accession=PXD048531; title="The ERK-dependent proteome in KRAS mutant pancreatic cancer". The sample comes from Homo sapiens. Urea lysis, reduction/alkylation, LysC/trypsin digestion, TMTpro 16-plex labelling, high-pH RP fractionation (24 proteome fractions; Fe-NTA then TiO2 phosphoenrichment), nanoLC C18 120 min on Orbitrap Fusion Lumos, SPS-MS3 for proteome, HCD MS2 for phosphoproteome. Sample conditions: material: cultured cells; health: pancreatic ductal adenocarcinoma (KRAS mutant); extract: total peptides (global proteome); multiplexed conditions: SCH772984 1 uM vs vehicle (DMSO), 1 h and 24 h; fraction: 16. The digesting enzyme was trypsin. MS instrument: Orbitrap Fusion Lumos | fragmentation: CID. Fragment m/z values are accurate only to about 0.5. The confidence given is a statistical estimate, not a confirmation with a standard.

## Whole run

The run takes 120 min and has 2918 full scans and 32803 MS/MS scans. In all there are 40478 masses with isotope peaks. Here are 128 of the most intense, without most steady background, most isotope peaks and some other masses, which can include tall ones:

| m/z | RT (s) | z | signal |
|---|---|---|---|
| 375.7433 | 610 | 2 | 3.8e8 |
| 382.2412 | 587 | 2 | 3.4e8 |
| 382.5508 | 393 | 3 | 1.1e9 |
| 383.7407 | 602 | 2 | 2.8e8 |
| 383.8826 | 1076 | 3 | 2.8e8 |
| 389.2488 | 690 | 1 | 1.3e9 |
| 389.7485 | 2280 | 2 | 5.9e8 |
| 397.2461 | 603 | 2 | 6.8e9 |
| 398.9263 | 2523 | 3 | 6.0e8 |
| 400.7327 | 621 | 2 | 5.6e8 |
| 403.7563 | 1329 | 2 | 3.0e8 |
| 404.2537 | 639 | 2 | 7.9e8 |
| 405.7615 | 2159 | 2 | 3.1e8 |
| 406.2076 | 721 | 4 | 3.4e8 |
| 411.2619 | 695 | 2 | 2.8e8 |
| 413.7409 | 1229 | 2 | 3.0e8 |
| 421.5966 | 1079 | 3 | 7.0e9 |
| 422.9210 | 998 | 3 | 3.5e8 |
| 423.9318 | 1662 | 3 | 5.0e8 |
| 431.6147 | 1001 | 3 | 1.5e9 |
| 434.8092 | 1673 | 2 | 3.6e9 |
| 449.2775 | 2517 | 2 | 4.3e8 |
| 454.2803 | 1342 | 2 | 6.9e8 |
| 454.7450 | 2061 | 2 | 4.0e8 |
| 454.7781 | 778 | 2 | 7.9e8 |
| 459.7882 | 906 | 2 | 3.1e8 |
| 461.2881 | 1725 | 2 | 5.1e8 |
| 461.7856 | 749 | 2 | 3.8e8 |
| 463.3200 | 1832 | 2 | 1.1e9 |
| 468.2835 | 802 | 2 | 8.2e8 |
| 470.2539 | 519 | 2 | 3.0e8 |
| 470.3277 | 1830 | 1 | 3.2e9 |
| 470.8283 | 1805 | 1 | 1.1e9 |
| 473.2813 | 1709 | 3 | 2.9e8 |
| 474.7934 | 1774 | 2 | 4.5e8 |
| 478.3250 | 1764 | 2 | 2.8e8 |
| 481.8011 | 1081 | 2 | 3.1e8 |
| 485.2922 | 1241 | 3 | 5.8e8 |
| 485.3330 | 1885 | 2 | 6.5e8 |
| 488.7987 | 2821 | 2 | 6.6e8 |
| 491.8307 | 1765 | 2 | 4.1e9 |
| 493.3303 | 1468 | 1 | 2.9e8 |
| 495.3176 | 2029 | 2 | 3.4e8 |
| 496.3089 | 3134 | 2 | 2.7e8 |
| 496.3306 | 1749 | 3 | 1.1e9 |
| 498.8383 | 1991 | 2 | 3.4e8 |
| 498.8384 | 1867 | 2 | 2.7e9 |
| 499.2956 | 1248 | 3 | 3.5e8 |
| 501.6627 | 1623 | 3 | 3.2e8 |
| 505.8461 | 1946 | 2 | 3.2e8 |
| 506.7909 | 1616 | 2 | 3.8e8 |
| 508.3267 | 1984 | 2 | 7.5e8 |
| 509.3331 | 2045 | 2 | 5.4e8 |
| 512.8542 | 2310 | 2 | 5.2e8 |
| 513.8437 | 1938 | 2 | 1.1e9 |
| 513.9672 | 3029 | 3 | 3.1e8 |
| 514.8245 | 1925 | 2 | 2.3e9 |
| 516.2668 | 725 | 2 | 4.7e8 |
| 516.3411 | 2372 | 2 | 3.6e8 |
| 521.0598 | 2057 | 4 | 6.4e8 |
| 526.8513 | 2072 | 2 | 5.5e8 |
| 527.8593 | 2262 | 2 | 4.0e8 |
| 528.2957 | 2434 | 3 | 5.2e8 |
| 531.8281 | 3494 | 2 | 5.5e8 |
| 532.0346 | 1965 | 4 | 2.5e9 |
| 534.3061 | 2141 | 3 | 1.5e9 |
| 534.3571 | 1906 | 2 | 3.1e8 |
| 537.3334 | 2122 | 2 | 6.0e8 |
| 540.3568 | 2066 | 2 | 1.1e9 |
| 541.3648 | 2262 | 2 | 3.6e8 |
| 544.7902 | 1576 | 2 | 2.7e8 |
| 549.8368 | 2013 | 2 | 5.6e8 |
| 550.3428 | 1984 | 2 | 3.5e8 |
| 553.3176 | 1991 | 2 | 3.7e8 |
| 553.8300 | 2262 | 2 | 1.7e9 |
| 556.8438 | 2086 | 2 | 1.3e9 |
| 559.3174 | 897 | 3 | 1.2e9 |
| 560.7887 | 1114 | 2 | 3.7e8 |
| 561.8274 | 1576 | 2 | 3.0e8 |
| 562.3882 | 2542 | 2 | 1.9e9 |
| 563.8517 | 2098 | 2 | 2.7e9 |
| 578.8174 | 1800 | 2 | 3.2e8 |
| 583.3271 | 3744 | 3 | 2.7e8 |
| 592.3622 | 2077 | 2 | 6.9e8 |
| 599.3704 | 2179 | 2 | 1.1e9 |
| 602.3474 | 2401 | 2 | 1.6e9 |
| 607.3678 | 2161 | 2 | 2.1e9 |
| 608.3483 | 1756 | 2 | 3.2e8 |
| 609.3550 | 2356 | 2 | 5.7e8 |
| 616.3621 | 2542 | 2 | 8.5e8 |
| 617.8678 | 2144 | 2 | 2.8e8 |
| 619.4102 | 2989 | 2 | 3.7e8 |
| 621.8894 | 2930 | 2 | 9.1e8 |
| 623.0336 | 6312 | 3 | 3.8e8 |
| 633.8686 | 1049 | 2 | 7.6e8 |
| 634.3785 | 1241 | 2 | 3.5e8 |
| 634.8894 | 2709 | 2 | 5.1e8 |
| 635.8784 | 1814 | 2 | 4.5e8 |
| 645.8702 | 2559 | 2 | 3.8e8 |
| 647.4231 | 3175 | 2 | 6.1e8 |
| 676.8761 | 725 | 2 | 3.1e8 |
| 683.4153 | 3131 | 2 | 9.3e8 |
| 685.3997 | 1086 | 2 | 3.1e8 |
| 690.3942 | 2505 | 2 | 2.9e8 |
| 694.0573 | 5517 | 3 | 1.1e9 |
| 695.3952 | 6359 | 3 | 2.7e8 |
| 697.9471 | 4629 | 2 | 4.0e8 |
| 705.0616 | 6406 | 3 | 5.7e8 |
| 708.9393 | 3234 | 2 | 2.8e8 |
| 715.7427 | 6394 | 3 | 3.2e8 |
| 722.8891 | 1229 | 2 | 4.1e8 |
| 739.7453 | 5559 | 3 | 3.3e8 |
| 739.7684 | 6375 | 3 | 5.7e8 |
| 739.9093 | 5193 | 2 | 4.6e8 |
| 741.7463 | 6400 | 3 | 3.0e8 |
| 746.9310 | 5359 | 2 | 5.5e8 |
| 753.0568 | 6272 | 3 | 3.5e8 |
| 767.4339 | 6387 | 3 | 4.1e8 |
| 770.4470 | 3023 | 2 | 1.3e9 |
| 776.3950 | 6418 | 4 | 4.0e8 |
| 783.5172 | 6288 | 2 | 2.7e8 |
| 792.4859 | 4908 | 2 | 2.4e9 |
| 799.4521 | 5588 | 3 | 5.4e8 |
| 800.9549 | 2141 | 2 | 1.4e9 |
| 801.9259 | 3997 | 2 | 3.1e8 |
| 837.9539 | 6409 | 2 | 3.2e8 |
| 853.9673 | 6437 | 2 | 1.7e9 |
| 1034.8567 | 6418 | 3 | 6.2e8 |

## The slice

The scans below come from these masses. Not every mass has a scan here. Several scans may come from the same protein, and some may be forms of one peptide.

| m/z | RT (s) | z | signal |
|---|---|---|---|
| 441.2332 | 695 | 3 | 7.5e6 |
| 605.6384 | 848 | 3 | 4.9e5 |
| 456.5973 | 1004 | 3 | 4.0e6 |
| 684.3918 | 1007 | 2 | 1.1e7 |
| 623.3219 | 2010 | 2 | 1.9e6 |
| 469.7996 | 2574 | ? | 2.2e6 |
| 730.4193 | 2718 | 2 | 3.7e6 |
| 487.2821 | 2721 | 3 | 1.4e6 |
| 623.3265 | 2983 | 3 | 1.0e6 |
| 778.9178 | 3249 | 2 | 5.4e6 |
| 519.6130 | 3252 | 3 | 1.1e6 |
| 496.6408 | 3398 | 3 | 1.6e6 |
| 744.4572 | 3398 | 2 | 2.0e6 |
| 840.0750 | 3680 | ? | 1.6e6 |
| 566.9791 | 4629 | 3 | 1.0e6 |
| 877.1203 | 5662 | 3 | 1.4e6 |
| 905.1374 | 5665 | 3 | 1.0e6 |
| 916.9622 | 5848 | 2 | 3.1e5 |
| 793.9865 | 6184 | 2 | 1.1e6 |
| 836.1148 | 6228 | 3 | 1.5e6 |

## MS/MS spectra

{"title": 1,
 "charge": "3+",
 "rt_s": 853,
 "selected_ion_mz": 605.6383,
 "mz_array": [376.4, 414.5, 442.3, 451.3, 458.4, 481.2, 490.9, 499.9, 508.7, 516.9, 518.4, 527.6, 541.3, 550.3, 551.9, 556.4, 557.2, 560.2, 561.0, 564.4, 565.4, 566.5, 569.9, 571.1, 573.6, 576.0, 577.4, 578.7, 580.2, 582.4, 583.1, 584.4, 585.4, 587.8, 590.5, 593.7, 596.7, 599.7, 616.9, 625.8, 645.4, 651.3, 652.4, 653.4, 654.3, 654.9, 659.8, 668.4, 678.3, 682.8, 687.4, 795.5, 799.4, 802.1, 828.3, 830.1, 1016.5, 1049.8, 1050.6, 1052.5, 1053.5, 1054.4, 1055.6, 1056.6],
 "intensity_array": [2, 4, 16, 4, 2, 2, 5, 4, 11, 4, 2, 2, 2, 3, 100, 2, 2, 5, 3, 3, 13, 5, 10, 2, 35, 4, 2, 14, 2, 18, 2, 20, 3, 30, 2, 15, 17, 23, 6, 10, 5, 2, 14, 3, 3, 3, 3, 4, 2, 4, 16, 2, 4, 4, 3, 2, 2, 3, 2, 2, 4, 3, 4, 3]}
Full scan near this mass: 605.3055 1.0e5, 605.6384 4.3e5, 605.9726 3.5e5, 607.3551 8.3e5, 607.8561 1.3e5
Peak labels: 442.3 = b1 | 508.7 = b6^2+ | 565.4 = y3 | 566.5 = y3 M+1 | 582.4 = b7^2+ | 599.7 = parent-18^3+ | 625.8 = b8^2+ | 652.4 = y4 | 653.4 = y4 M+1 | 668.4 = b3 | 682.8 = b10^2+ | 687.4 = y10^2+ | 799.4 = y5 | 828.3 = b4 | 1016.5 = b6
Sequence: (+304.21)-HPEC(+57.02)STM(+15.99)SGGK(+304.21)
Reliability: very strong

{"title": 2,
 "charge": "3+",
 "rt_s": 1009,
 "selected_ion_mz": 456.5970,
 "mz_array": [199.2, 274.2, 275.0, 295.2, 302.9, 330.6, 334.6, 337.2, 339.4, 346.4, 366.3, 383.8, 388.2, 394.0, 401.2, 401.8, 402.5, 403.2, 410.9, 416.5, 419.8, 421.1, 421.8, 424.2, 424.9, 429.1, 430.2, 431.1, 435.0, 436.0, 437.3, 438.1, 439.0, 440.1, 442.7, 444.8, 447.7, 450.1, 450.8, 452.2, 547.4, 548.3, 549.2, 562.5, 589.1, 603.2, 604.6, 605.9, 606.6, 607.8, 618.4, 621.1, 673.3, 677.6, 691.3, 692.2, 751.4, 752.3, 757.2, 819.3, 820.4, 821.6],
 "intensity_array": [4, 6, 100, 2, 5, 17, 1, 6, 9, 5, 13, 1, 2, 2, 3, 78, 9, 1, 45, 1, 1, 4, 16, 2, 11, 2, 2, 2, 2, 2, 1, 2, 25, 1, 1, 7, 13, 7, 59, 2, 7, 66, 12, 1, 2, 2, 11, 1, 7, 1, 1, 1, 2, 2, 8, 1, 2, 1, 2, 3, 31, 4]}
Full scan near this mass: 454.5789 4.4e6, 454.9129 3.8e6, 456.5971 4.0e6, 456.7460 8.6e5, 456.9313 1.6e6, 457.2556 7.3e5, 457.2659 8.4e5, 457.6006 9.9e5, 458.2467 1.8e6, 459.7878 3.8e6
Peak labels: 275.0 = y2^2+ | 337.2 = b4-18^2+ | 339.4 = y3^2+ | 346.4 = b4^2+ | 401.8 = b5-18^2+ | 410.9 = b5^2+ | 450.8 = parent-18^3+ | 547.4 = b2 | 548.3 = y2 | 549.2 = y2 M+1 | 604.6 = b3 | 691.3 = b4 | 692.2 = b4 M+1 | 820.4 = b5
Sequence: (+304.21)-NQGSEPK(+304.21)
Reliability: strong

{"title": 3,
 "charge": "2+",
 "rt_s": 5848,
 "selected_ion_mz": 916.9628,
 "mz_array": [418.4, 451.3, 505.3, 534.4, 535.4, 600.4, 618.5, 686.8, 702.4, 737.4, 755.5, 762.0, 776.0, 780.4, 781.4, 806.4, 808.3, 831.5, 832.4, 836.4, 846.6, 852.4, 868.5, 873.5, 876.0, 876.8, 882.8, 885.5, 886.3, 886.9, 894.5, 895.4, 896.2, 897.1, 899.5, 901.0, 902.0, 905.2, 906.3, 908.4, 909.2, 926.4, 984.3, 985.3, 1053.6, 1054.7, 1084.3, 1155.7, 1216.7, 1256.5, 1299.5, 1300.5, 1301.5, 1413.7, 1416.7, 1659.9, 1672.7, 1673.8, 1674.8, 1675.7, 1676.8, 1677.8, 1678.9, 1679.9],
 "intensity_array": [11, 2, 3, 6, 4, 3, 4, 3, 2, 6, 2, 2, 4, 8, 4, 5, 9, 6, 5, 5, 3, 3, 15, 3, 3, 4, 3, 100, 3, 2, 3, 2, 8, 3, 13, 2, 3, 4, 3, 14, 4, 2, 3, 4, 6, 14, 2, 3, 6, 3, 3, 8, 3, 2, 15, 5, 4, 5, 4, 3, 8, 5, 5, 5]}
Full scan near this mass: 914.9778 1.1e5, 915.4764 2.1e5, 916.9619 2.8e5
Peak labels: 418.4 = b1 | 534.4 = y4 | 780.4 = b4 | 781.4 = b4 M+1 | 899.5 = a5 | 1053.6 = y8 | 1299.5 = b8
Sequence: (+304.21)-LC(+57.02)SDFQEDIVFR
Reliability: strong

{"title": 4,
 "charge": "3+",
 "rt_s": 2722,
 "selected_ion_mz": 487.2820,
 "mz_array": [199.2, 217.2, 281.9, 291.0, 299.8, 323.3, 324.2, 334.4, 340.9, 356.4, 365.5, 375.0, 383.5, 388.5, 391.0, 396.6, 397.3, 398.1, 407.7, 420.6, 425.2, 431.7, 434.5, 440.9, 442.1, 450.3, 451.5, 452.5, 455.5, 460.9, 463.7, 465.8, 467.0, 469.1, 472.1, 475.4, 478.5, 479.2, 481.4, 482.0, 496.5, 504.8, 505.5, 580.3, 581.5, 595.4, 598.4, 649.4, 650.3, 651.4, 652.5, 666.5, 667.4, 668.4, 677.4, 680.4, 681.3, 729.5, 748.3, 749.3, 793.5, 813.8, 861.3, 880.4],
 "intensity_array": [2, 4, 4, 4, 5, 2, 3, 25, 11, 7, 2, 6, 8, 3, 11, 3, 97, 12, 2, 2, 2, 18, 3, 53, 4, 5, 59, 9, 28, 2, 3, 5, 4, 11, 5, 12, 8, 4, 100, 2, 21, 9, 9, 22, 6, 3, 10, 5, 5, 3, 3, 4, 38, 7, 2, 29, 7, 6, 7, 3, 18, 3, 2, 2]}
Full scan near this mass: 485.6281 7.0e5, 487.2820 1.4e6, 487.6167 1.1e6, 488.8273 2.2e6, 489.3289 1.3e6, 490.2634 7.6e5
Peak labels: 334.4 = y3^2+ | 340.9 = b3^2+ | 391.0 = y4^2+ | 397.3 = b4^2+ | 451.5 = y1 | 452.5 = y1 M+1 | 481.4 = parent-18^3+ | 496.5 = b6-18^2+ | 580.3 = y2 | 649.4 = y3-18 | 667.4 = y3 | 668.4 = y3 M+1 | 680.4 = b3 | 681.3 = b3 M+1 | 793.5 = b4 | 880.4 = b5
Sequence: (+304.21)-EM(+15.99)VLSEK(+304.21)
Reliability: strong

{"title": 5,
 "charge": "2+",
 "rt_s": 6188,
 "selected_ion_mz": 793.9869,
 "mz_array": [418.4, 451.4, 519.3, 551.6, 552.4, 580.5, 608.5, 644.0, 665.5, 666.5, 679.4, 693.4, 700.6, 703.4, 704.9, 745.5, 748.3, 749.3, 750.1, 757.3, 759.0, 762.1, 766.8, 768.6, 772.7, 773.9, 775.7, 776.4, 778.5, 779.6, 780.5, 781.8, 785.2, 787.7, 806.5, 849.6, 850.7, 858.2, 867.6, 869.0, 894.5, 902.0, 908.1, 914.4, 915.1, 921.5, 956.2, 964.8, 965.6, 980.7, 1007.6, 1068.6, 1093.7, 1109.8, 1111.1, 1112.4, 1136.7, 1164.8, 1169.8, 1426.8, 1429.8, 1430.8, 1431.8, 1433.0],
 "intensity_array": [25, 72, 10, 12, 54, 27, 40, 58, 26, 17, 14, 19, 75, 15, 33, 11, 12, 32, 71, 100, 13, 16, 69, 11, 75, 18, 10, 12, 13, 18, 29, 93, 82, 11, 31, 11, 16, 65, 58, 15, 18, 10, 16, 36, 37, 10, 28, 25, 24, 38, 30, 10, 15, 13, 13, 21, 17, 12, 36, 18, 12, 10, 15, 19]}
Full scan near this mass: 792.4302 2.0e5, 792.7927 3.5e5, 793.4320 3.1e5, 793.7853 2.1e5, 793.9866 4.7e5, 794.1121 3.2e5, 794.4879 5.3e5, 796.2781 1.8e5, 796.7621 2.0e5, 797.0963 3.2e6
Peak labels: 418.4 = b1 | 451.4 = y1 | 519.3 = b2 | 580.5 = y2 | 693.4 = y3 | 781.8 = b4 | 785.2 = parent-18^2+ | 806.5 = y4 | 894.5 = b5 | 921.5 = y5 | 1007.6 = b6 | 1068.6 = y6 | 1136.7 = b7 | 1169.8 = y7
Sequence: (+304.21)-LTFDLIEK(+304.21)
Reliability: very strong

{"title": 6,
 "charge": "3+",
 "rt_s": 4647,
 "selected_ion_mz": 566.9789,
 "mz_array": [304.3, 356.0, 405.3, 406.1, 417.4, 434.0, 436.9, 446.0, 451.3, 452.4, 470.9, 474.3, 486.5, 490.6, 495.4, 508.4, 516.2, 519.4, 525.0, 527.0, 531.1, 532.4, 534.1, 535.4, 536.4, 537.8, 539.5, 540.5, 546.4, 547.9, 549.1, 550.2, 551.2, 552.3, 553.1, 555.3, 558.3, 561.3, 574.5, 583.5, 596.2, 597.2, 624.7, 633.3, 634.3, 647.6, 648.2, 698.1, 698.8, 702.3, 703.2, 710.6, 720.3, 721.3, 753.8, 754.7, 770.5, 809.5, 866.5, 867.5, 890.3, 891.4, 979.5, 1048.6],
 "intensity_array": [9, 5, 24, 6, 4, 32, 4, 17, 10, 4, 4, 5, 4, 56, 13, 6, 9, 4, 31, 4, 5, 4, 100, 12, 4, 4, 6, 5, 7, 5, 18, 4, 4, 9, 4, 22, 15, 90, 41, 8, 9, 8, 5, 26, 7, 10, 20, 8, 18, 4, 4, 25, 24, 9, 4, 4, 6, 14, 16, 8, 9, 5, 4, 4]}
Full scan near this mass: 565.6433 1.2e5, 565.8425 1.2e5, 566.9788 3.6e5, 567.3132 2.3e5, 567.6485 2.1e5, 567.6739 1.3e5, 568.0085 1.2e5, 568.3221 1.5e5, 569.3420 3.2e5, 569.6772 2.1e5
Peak labels: 304.3 = y2 | 405.3 = y3 | 406.1 = y3 M+1 | 417.4 = y7^2+ | 434.0 = b5^2+ or b1 | 446.0 = y8^2+ | 490.6 = b6^2+ | 495.4 = y9^2+ | 516.2 = y4-18 | 525.0 = b7-18^2+ | 534.1 = y4 | 561.3 = parent-18^3+ | 574.5 = b8-18^2+ | 583.5 = b8^2+ | 633.3 = y5 | 634.3 = y5 M+1 | 648.2 = b9^2+ | 698.8 = b10^2+ | 710.6 = b3 | 720.3 = y6 | 721.3 = y6 M+1 | 809.5 = b4 | 866.5 = b5 | 867.5 = b5 M+1 | 890.3 = y8 | 891.4 = y8 M+1 | 979.5 = b6 | 1048.6 = b7-18
Sequence: (+304.21)-EYIVGLSVETER
Reliability: very strong

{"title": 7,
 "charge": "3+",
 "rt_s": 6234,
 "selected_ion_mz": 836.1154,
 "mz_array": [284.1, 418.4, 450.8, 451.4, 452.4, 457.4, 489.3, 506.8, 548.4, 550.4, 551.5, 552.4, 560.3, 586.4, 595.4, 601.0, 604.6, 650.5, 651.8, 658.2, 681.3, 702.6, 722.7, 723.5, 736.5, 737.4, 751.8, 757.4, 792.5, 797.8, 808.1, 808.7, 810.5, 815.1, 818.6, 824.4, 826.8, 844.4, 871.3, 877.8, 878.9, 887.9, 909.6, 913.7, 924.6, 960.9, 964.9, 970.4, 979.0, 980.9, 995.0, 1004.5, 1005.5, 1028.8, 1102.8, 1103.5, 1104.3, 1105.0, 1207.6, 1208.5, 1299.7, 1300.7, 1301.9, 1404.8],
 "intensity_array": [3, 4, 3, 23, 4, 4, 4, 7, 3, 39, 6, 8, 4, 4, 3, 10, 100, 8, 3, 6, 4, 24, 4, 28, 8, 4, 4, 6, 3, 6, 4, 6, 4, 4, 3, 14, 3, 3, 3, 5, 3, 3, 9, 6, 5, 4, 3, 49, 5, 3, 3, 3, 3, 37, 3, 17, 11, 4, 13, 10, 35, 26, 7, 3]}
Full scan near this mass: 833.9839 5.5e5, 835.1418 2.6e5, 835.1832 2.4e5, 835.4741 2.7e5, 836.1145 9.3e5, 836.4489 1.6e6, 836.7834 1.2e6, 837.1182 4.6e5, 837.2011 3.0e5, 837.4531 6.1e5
Peak labels: 451.4 = y1 | 452.4 = y1 M+1 | 550.4 = y2 | 551.5 = y2 M+1 | 552.4 = b6^2+ | 601.0 = b7^2+ | 604.6 = y8^2+ | 681.3 = b3 | 702.6 = y10^2+ | 736.5 = y3 | 737.4 = y3 M+1 | 751.8 = y11^2+ | 844.4 = b4 | 913.7 = y13^2+ | 924.6 = y5 | 970.4 = b14-18^2+ | 1004.5 = b5 | 1028.8 = b15^2+ | 1103.5 = b6 | 1207.6 = y8 | 1208.5 = y8 M+1 | 1299.7 = b8 | 1300.7 = b8 M+1
Sequence: (+304.21)-QTFYC(+57.02)VPVPGESTWVK(+304.21)
Reliability: very strong

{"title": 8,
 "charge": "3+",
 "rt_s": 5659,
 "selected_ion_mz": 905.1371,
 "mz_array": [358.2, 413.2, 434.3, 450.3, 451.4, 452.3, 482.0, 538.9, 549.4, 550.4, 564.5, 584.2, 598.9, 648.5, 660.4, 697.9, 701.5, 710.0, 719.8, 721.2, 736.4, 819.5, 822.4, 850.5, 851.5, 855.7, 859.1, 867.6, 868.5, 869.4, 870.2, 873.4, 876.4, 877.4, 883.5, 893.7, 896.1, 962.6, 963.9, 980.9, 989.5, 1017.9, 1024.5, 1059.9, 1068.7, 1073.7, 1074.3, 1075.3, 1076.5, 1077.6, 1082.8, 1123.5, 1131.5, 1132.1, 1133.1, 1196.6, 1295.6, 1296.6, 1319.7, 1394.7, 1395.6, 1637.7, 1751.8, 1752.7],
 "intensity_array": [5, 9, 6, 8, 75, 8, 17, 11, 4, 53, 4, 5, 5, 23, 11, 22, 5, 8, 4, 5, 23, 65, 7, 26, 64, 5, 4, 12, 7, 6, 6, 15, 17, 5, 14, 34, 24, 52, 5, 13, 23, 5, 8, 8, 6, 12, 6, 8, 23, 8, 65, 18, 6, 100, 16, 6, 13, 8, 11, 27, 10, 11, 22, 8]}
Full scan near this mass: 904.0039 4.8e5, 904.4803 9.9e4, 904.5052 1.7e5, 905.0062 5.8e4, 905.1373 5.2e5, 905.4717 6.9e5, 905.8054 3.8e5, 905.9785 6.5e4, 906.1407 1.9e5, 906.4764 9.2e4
Peak labels: 451.4 = y1 | 452.3 = y1 M+1 | 482.0 = y5^2+ | 538.9 = y6^2+ | 550.4 = y2 | 598.9 = b8^2+ | 648.5 = b9^2+ | 660.4 = y8^2+ | 697.9 = b10^2+ | 710.0 = y9^2+ | 736.4 = y3 | 819.5 = b12^2+ | 822.4 = b4 | 867.6 = b13-18^2+ | 876.4 = b13^2+ | 896.1 = y13^2+ | 962.6 = y5 | 980.9 = b15-18^2+ or b15-17^2+ | 989.5 = b15^2+ | 1024.5 = b6 | 1073.7 = b16-18^2+ | 1076.5 = y6 | 1077.6 = y6 M+1 | 1082.8 = b16^2+ | 1123.5 = b17-18^2+ or b17-17^2+ | 1131.5 = y17-18^2+ | 1132.1 = b17^2+ | 1196.6 = b8 | 1295.6 = b9 | 1296.6 = b9 M+1 | 1319.7 = y8 | 1394.7 = b10 | 1395.6 = b10 M+1 | 1637.7 = b12 | 1751.8 = b13 | 1752.7 = b13 M+1
Sequence: (+304.21)-EWTTTTGDVVNENPEWVK(+304.21)
Reliability: very strong

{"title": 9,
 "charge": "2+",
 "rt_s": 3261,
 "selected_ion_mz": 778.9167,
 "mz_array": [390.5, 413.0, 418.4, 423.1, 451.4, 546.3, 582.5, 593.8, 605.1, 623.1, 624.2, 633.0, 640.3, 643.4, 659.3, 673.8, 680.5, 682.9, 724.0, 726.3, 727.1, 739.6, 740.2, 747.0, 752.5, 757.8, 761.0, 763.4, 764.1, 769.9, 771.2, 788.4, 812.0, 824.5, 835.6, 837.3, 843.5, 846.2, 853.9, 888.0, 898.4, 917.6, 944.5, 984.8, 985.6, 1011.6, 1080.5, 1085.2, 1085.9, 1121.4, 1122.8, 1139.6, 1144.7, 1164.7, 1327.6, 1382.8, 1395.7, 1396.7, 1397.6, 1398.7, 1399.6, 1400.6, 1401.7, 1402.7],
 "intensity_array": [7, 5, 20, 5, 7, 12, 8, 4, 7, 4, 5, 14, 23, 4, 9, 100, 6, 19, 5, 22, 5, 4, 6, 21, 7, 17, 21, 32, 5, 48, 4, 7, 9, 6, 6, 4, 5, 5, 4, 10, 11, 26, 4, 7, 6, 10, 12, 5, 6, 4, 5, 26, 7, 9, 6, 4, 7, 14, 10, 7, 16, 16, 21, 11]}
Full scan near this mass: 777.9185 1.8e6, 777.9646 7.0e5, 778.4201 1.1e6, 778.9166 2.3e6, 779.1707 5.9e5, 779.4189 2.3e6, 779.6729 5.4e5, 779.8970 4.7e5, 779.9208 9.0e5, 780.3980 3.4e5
Peak labels: 418.4 = b1 | 546.3 = b2 | 640.3 = y5 | 769.9 = parent-18^2+ | 788.4 = b4 | 898.4 = y7 | 917.6 = b5 | 1011.6 = y8 | 1080.5 = b6 | 1139.6 = y9 | 1382.8 = b9
Sequence: (+304.21)-IQLEEYSNTR
Reliability: very strong

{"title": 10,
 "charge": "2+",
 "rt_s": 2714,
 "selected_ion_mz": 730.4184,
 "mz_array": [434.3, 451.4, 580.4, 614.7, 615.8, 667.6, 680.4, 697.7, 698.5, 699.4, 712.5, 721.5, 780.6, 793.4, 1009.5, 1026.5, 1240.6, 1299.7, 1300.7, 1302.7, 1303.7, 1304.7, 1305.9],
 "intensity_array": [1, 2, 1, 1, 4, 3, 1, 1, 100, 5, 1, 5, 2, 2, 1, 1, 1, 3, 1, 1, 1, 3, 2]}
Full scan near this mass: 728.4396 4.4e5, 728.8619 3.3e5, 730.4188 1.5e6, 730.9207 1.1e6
The same neutral mass as scan 4, in a different charge state and at about the same time. Shared peaks include that scan's y1, y2 and y3.
Peak labels: 451.4 = y1 | 580.4 = y2 | 667.6 = y3 | 721.5 = parent-18^2+
Sequence: (+304.21)-EM(+15.99)VLSEK(+304.21)
Reliability: strong

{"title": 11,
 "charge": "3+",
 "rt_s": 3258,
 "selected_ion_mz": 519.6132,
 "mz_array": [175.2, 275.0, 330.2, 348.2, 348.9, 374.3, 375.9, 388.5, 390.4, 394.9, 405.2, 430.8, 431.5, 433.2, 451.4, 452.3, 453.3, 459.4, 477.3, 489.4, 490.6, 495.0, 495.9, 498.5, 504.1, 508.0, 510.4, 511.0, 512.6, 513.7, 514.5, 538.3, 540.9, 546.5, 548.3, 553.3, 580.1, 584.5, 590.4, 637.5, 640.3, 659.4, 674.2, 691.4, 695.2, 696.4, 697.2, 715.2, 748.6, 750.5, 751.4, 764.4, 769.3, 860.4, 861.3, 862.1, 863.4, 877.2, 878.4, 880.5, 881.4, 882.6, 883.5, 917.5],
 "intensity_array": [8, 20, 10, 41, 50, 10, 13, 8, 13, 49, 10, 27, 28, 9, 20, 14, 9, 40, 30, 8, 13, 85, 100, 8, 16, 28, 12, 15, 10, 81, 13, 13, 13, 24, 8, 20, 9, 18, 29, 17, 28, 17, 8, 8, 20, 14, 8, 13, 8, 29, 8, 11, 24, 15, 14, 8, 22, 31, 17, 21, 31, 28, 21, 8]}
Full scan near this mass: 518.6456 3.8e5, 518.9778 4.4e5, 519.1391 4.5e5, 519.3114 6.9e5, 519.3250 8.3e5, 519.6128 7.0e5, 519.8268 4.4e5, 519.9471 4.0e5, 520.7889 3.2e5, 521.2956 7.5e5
The same neutral mass as scan 9, in a different charge state and at about the same time. The peaks in common include scan 9's b2, b5 and y5.
Peak labels: 175.2 = y1 | 390.4 = y3 or a1 | 394.9 = b4^2+ | 459.4 = b5^2+ | 477.3 = y4 | 513.7 = parent-18^3+ | 540.9 = b6^2+ | 546.5 = b2 | 584.5 = b7^2+ | 640.3 = y5 | 659.4 = b3 | 769.3 = y6 | 917.5 = b5
Sequence: (+304.21)-IQLEEYSNTR
Reliability: very strong

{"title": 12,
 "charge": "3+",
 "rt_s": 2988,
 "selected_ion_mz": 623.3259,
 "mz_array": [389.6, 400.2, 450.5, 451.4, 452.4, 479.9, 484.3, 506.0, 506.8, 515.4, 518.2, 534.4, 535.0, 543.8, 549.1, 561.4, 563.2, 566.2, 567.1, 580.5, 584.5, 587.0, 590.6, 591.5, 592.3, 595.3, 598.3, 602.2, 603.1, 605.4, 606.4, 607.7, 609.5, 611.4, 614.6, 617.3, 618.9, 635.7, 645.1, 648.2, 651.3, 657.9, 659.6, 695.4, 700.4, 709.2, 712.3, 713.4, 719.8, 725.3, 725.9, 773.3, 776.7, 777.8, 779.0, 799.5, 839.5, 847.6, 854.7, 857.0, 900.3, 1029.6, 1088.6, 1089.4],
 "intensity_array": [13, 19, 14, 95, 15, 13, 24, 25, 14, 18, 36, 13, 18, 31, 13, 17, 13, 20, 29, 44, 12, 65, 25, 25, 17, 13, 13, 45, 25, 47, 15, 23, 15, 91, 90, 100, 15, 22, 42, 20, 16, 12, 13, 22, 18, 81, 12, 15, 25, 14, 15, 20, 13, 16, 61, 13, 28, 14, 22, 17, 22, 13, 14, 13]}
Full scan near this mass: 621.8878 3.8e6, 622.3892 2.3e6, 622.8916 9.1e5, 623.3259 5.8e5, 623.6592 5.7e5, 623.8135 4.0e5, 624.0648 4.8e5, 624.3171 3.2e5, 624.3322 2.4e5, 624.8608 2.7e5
Peak labels: 451.4 = y1 | 452.4 = y1 M+1 | 515.4 = b6^2+ | 543.8 = b7^2+ | 580.5 = y2 | 617.3 = parent-18^3+ | 645.1 = b9^2+ | 695.4 = y3 | 709.2 = b10^2+ | 799.5 = b4 | 839.5 = y5 | 1029.6 = b6
Sequence: (+304.21)-AYLM(+15.99)TEGSDEK(+304.21)
Reliability: very strong

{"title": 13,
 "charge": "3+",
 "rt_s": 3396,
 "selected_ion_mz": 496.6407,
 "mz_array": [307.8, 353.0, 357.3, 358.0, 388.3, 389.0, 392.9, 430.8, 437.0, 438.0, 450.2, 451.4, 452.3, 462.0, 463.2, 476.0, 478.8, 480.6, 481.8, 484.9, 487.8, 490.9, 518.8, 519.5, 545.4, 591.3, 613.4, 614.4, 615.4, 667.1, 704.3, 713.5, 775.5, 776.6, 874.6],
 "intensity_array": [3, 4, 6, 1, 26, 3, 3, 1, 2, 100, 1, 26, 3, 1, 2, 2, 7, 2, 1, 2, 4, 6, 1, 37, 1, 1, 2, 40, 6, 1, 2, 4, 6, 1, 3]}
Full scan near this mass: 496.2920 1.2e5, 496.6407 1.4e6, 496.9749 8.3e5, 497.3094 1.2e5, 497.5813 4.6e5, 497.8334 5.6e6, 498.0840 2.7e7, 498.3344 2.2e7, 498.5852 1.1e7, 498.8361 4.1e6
Peak labels: 307.8 = y2^2+ | 353.0 = b4^2+ | 357.3 = y3^2+ | 388.3 = b5^2+ | 392.9 = y4^2+ | 438.0 = b6^2+ | 451.4 = y1 | 452.3 = y1 M+1 | 519.5 = b7^2+ | 614.4 = y2 | 615.4 = y2 M+1 | 713.5 = y3 | 775.5 = b5 | 776.6 = b5 M+1 | 874.6 = b6
Sequence: (+304.21)-SQALAVYK(+304.21)
Reliability: very strong

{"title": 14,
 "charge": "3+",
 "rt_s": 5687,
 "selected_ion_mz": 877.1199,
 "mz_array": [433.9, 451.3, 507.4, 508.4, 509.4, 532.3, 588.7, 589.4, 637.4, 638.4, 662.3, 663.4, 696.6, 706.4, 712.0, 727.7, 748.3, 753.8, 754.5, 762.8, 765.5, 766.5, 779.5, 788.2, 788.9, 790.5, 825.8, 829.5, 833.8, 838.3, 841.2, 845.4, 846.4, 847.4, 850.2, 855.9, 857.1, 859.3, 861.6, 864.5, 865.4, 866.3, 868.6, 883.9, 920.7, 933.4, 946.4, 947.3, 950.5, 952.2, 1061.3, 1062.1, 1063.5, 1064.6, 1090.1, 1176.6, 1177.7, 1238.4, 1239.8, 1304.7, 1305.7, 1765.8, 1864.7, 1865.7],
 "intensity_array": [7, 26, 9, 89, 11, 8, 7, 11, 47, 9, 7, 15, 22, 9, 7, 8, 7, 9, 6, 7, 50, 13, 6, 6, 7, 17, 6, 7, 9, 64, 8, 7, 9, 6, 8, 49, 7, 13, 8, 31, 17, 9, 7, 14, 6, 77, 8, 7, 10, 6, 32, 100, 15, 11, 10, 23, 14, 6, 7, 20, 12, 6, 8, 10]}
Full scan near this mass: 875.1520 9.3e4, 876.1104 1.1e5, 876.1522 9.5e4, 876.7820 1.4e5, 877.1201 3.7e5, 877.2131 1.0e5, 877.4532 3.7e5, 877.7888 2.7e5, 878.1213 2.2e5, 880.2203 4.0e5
Peak labels: 451.3 = y1 | 508.4 = y2 | 509.4 = y2 M+1 | 637.4 = y3 | 638.4 = y3 M+1 | 662.3 = b3 | 663.4 = y9^2+ | 696.6 = b10^2+ | 727.7 = y10^2+ | 753.8 = b11^2+ | 765.5 = y4 | 766.5 = y4 M+1 | 790.5 = b5 | 833.8 = b12^2+ | 864.5 = y5 | 865.4 = y5 M+1 | 883.9 = b13^2+ | 920.7 = y13^2+ | 933.4 = b14^2+ | 950.5 = b6 | 1061.3 = b16^2+ | 1063.5 = b7 | 1064.6 = b7 M+1 | 1176.6 = b8 | 1177.7 = b8 M+1 | 1304.7 = b9 | 1305.7 = b9 M+1 | 1765.8 = b13
Sequence: (+304.21)-EDLGAC(+57.02)LLQSDC(+57.02)VVQEGK(+304.21)
Reliability: very strong

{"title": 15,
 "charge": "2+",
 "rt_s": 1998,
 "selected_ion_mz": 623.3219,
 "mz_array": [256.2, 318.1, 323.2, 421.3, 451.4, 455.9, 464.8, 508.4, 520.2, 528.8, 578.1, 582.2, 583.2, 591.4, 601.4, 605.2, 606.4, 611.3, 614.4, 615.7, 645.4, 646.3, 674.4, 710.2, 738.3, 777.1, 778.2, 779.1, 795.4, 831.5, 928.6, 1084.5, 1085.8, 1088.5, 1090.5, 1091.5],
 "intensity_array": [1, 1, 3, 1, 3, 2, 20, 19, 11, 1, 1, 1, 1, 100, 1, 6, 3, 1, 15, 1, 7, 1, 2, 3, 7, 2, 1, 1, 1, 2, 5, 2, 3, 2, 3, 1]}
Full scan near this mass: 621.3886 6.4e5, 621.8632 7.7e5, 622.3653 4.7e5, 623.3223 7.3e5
Peak labels: 451.4 = y1 | 464.8 = y5^2+ | 508.4 = y2 | 614.4 = parent-18^2+ | 645.4 = y3 | 646.3 = y3 M+1 | 738.3 = b5 | 928.6 = y5
Sequence: (+42.01)-M(+15.99)QPWHGK(+304.21)
Reliability: very strong

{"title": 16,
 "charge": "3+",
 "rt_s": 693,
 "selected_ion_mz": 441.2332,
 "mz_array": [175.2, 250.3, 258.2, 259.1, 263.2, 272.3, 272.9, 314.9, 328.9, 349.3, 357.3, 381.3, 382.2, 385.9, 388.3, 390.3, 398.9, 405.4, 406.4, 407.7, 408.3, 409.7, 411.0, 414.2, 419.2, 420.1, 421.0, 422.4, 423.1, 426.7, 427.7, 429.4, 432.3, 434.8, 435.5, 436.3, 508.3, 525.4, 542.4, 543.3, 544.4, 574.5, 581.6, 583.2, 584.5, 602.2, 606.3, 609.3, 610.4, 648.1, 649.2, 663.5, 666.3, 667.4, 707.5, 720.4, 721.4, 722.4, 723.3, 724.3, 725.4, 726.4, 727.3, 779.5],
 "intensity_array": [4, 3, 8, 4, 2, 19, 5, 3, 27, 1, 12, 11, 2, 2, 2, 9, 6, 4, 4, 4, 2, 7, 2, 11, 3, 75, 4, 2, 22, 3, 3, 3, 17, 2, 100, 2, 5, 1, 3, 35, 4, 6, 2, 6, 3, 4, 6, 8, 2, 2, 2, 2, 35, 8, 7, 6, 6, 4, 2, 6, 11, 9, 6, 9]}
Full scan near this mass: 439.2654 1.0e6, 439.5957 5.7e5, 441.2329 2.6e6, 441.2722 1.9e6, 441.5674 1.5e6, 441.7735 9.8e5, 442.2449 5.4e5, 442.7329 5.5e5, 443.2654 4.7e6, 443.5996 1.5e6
Peak labels: 175.2 = y1 | 272.3 = b2^2+ | 328.9 = b3^2+ | 357.3 = b4^2+ | 381.3 = y7-18^2+ | 390.3 = y7^2+ | 406.4 = b1 | 435.5 = parent-18^3+ | 508.3 = y4 | 543.3 = b2 | 544.4 = b2 M+1 | 609.3 = y5 | 610.4 = y5 M+1 | 666.3 = y6 | 667.4 = y6 M+1 | 779.5 = y7
Sequence: (+304.21)-THLGTGM(+15.99)ER
Reliability: very strong

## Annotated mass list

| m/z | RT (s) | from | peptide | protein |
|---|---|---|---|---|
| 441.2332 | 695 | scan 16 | (+304.21)-THLGTGM(+15.99)ER | PTK2 |
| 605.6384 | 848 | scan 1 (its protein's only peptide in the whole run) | (+304.21)-HPEC(+57.02)STM(+15.99)SGGK(+304.21) | OSGEPL1 (rests on one peptide) |
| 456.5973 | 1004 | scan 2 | (+304.21)-NQGSEPK(+304.21) | ITGA6 (or a close relative) |
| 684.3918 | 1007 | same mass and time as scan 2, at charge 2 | (+304.21)-NQGSEPK(+304.21) | ITGA6 (or a close relative) |
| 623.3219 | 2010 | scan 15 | (+42.01)-M(+15.99)QPWHGK(+304.21) | CGAS |
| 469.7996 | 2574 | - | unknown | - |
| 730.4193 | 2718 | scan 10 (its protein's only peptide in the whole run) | (+304.21)-EM(+15.99)VLSEK(+304.21) | MAGT1 (or a close relative) (rests on one peptide) |
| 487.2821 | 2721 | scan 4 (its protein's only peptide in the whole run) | (+304.21)-EM(+15.99)VLSEK(+304.21) | MAGT1 (or a close relative) (rests on one peptide) |
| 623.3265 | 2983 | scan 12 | (+304.21)-AYLM(+15.99)TEGSDEK(+304.21) | MFN1 |
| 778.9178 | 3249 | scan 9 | (+304.21)-IQLEEYSNTR | CGAS |
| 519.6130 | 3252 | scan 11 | (+304.21)-IQLEEYSNTR | CGAS |
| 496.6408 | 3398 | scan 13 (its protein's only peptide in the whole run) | (+304.21)-SQALAVYK(+304.21) | ANAPC1 (rests on one peptide) |
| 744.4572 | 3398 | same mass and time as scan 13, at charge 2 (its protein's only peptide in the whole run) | (+304.21)-SQALAVYK(+304.21) | ANAPC1 (rests on one peptide) |
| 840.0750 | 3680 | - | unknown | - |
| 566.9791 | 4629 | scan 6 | (+304.21)-EYIVGLSVETER | COPA |
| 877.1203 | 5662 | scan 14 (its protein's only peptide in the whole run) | (+304.21)-EDLGAC(+57.02)LLQSDC(+57.02)VVQEGK(+304.21) | COA5 (rests on one peptide) |
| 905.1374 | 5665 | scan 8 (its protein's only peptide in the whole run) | (+304.21)-EWTTTTGDVVNENPEWVK(+304.21) | CANT1 (rests on one peptide) |
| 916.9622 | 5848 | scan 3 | (+304.21)-LC(+57.02)SDFQEDIVFR | MFN1 |
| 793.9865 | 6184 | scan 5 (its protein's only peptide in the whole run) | (+304.21)-LTFDLIEK(+304.21) | TANC2 (rests on one peptide) |
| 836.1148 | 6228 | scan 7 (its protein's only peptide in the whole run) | (+304.21)-QTFYC(+57.02)VPVPGESTWVK(+304.21) | MCMBP (rests on one peptide) |

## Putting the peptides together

- Scans 3 and 12: 2 peptides of Mitofusin-1 (MFN1, Q8IWA4). These scans cover residues 123-133 and 512-523 of its 741 residues.
- Scans 9, 11 and 15: 2 peptides of Cyclic GMP-AMP synthase (CGAS, Q8N884). These scans cover residues 1-7 and 237-246 of its 522 residues.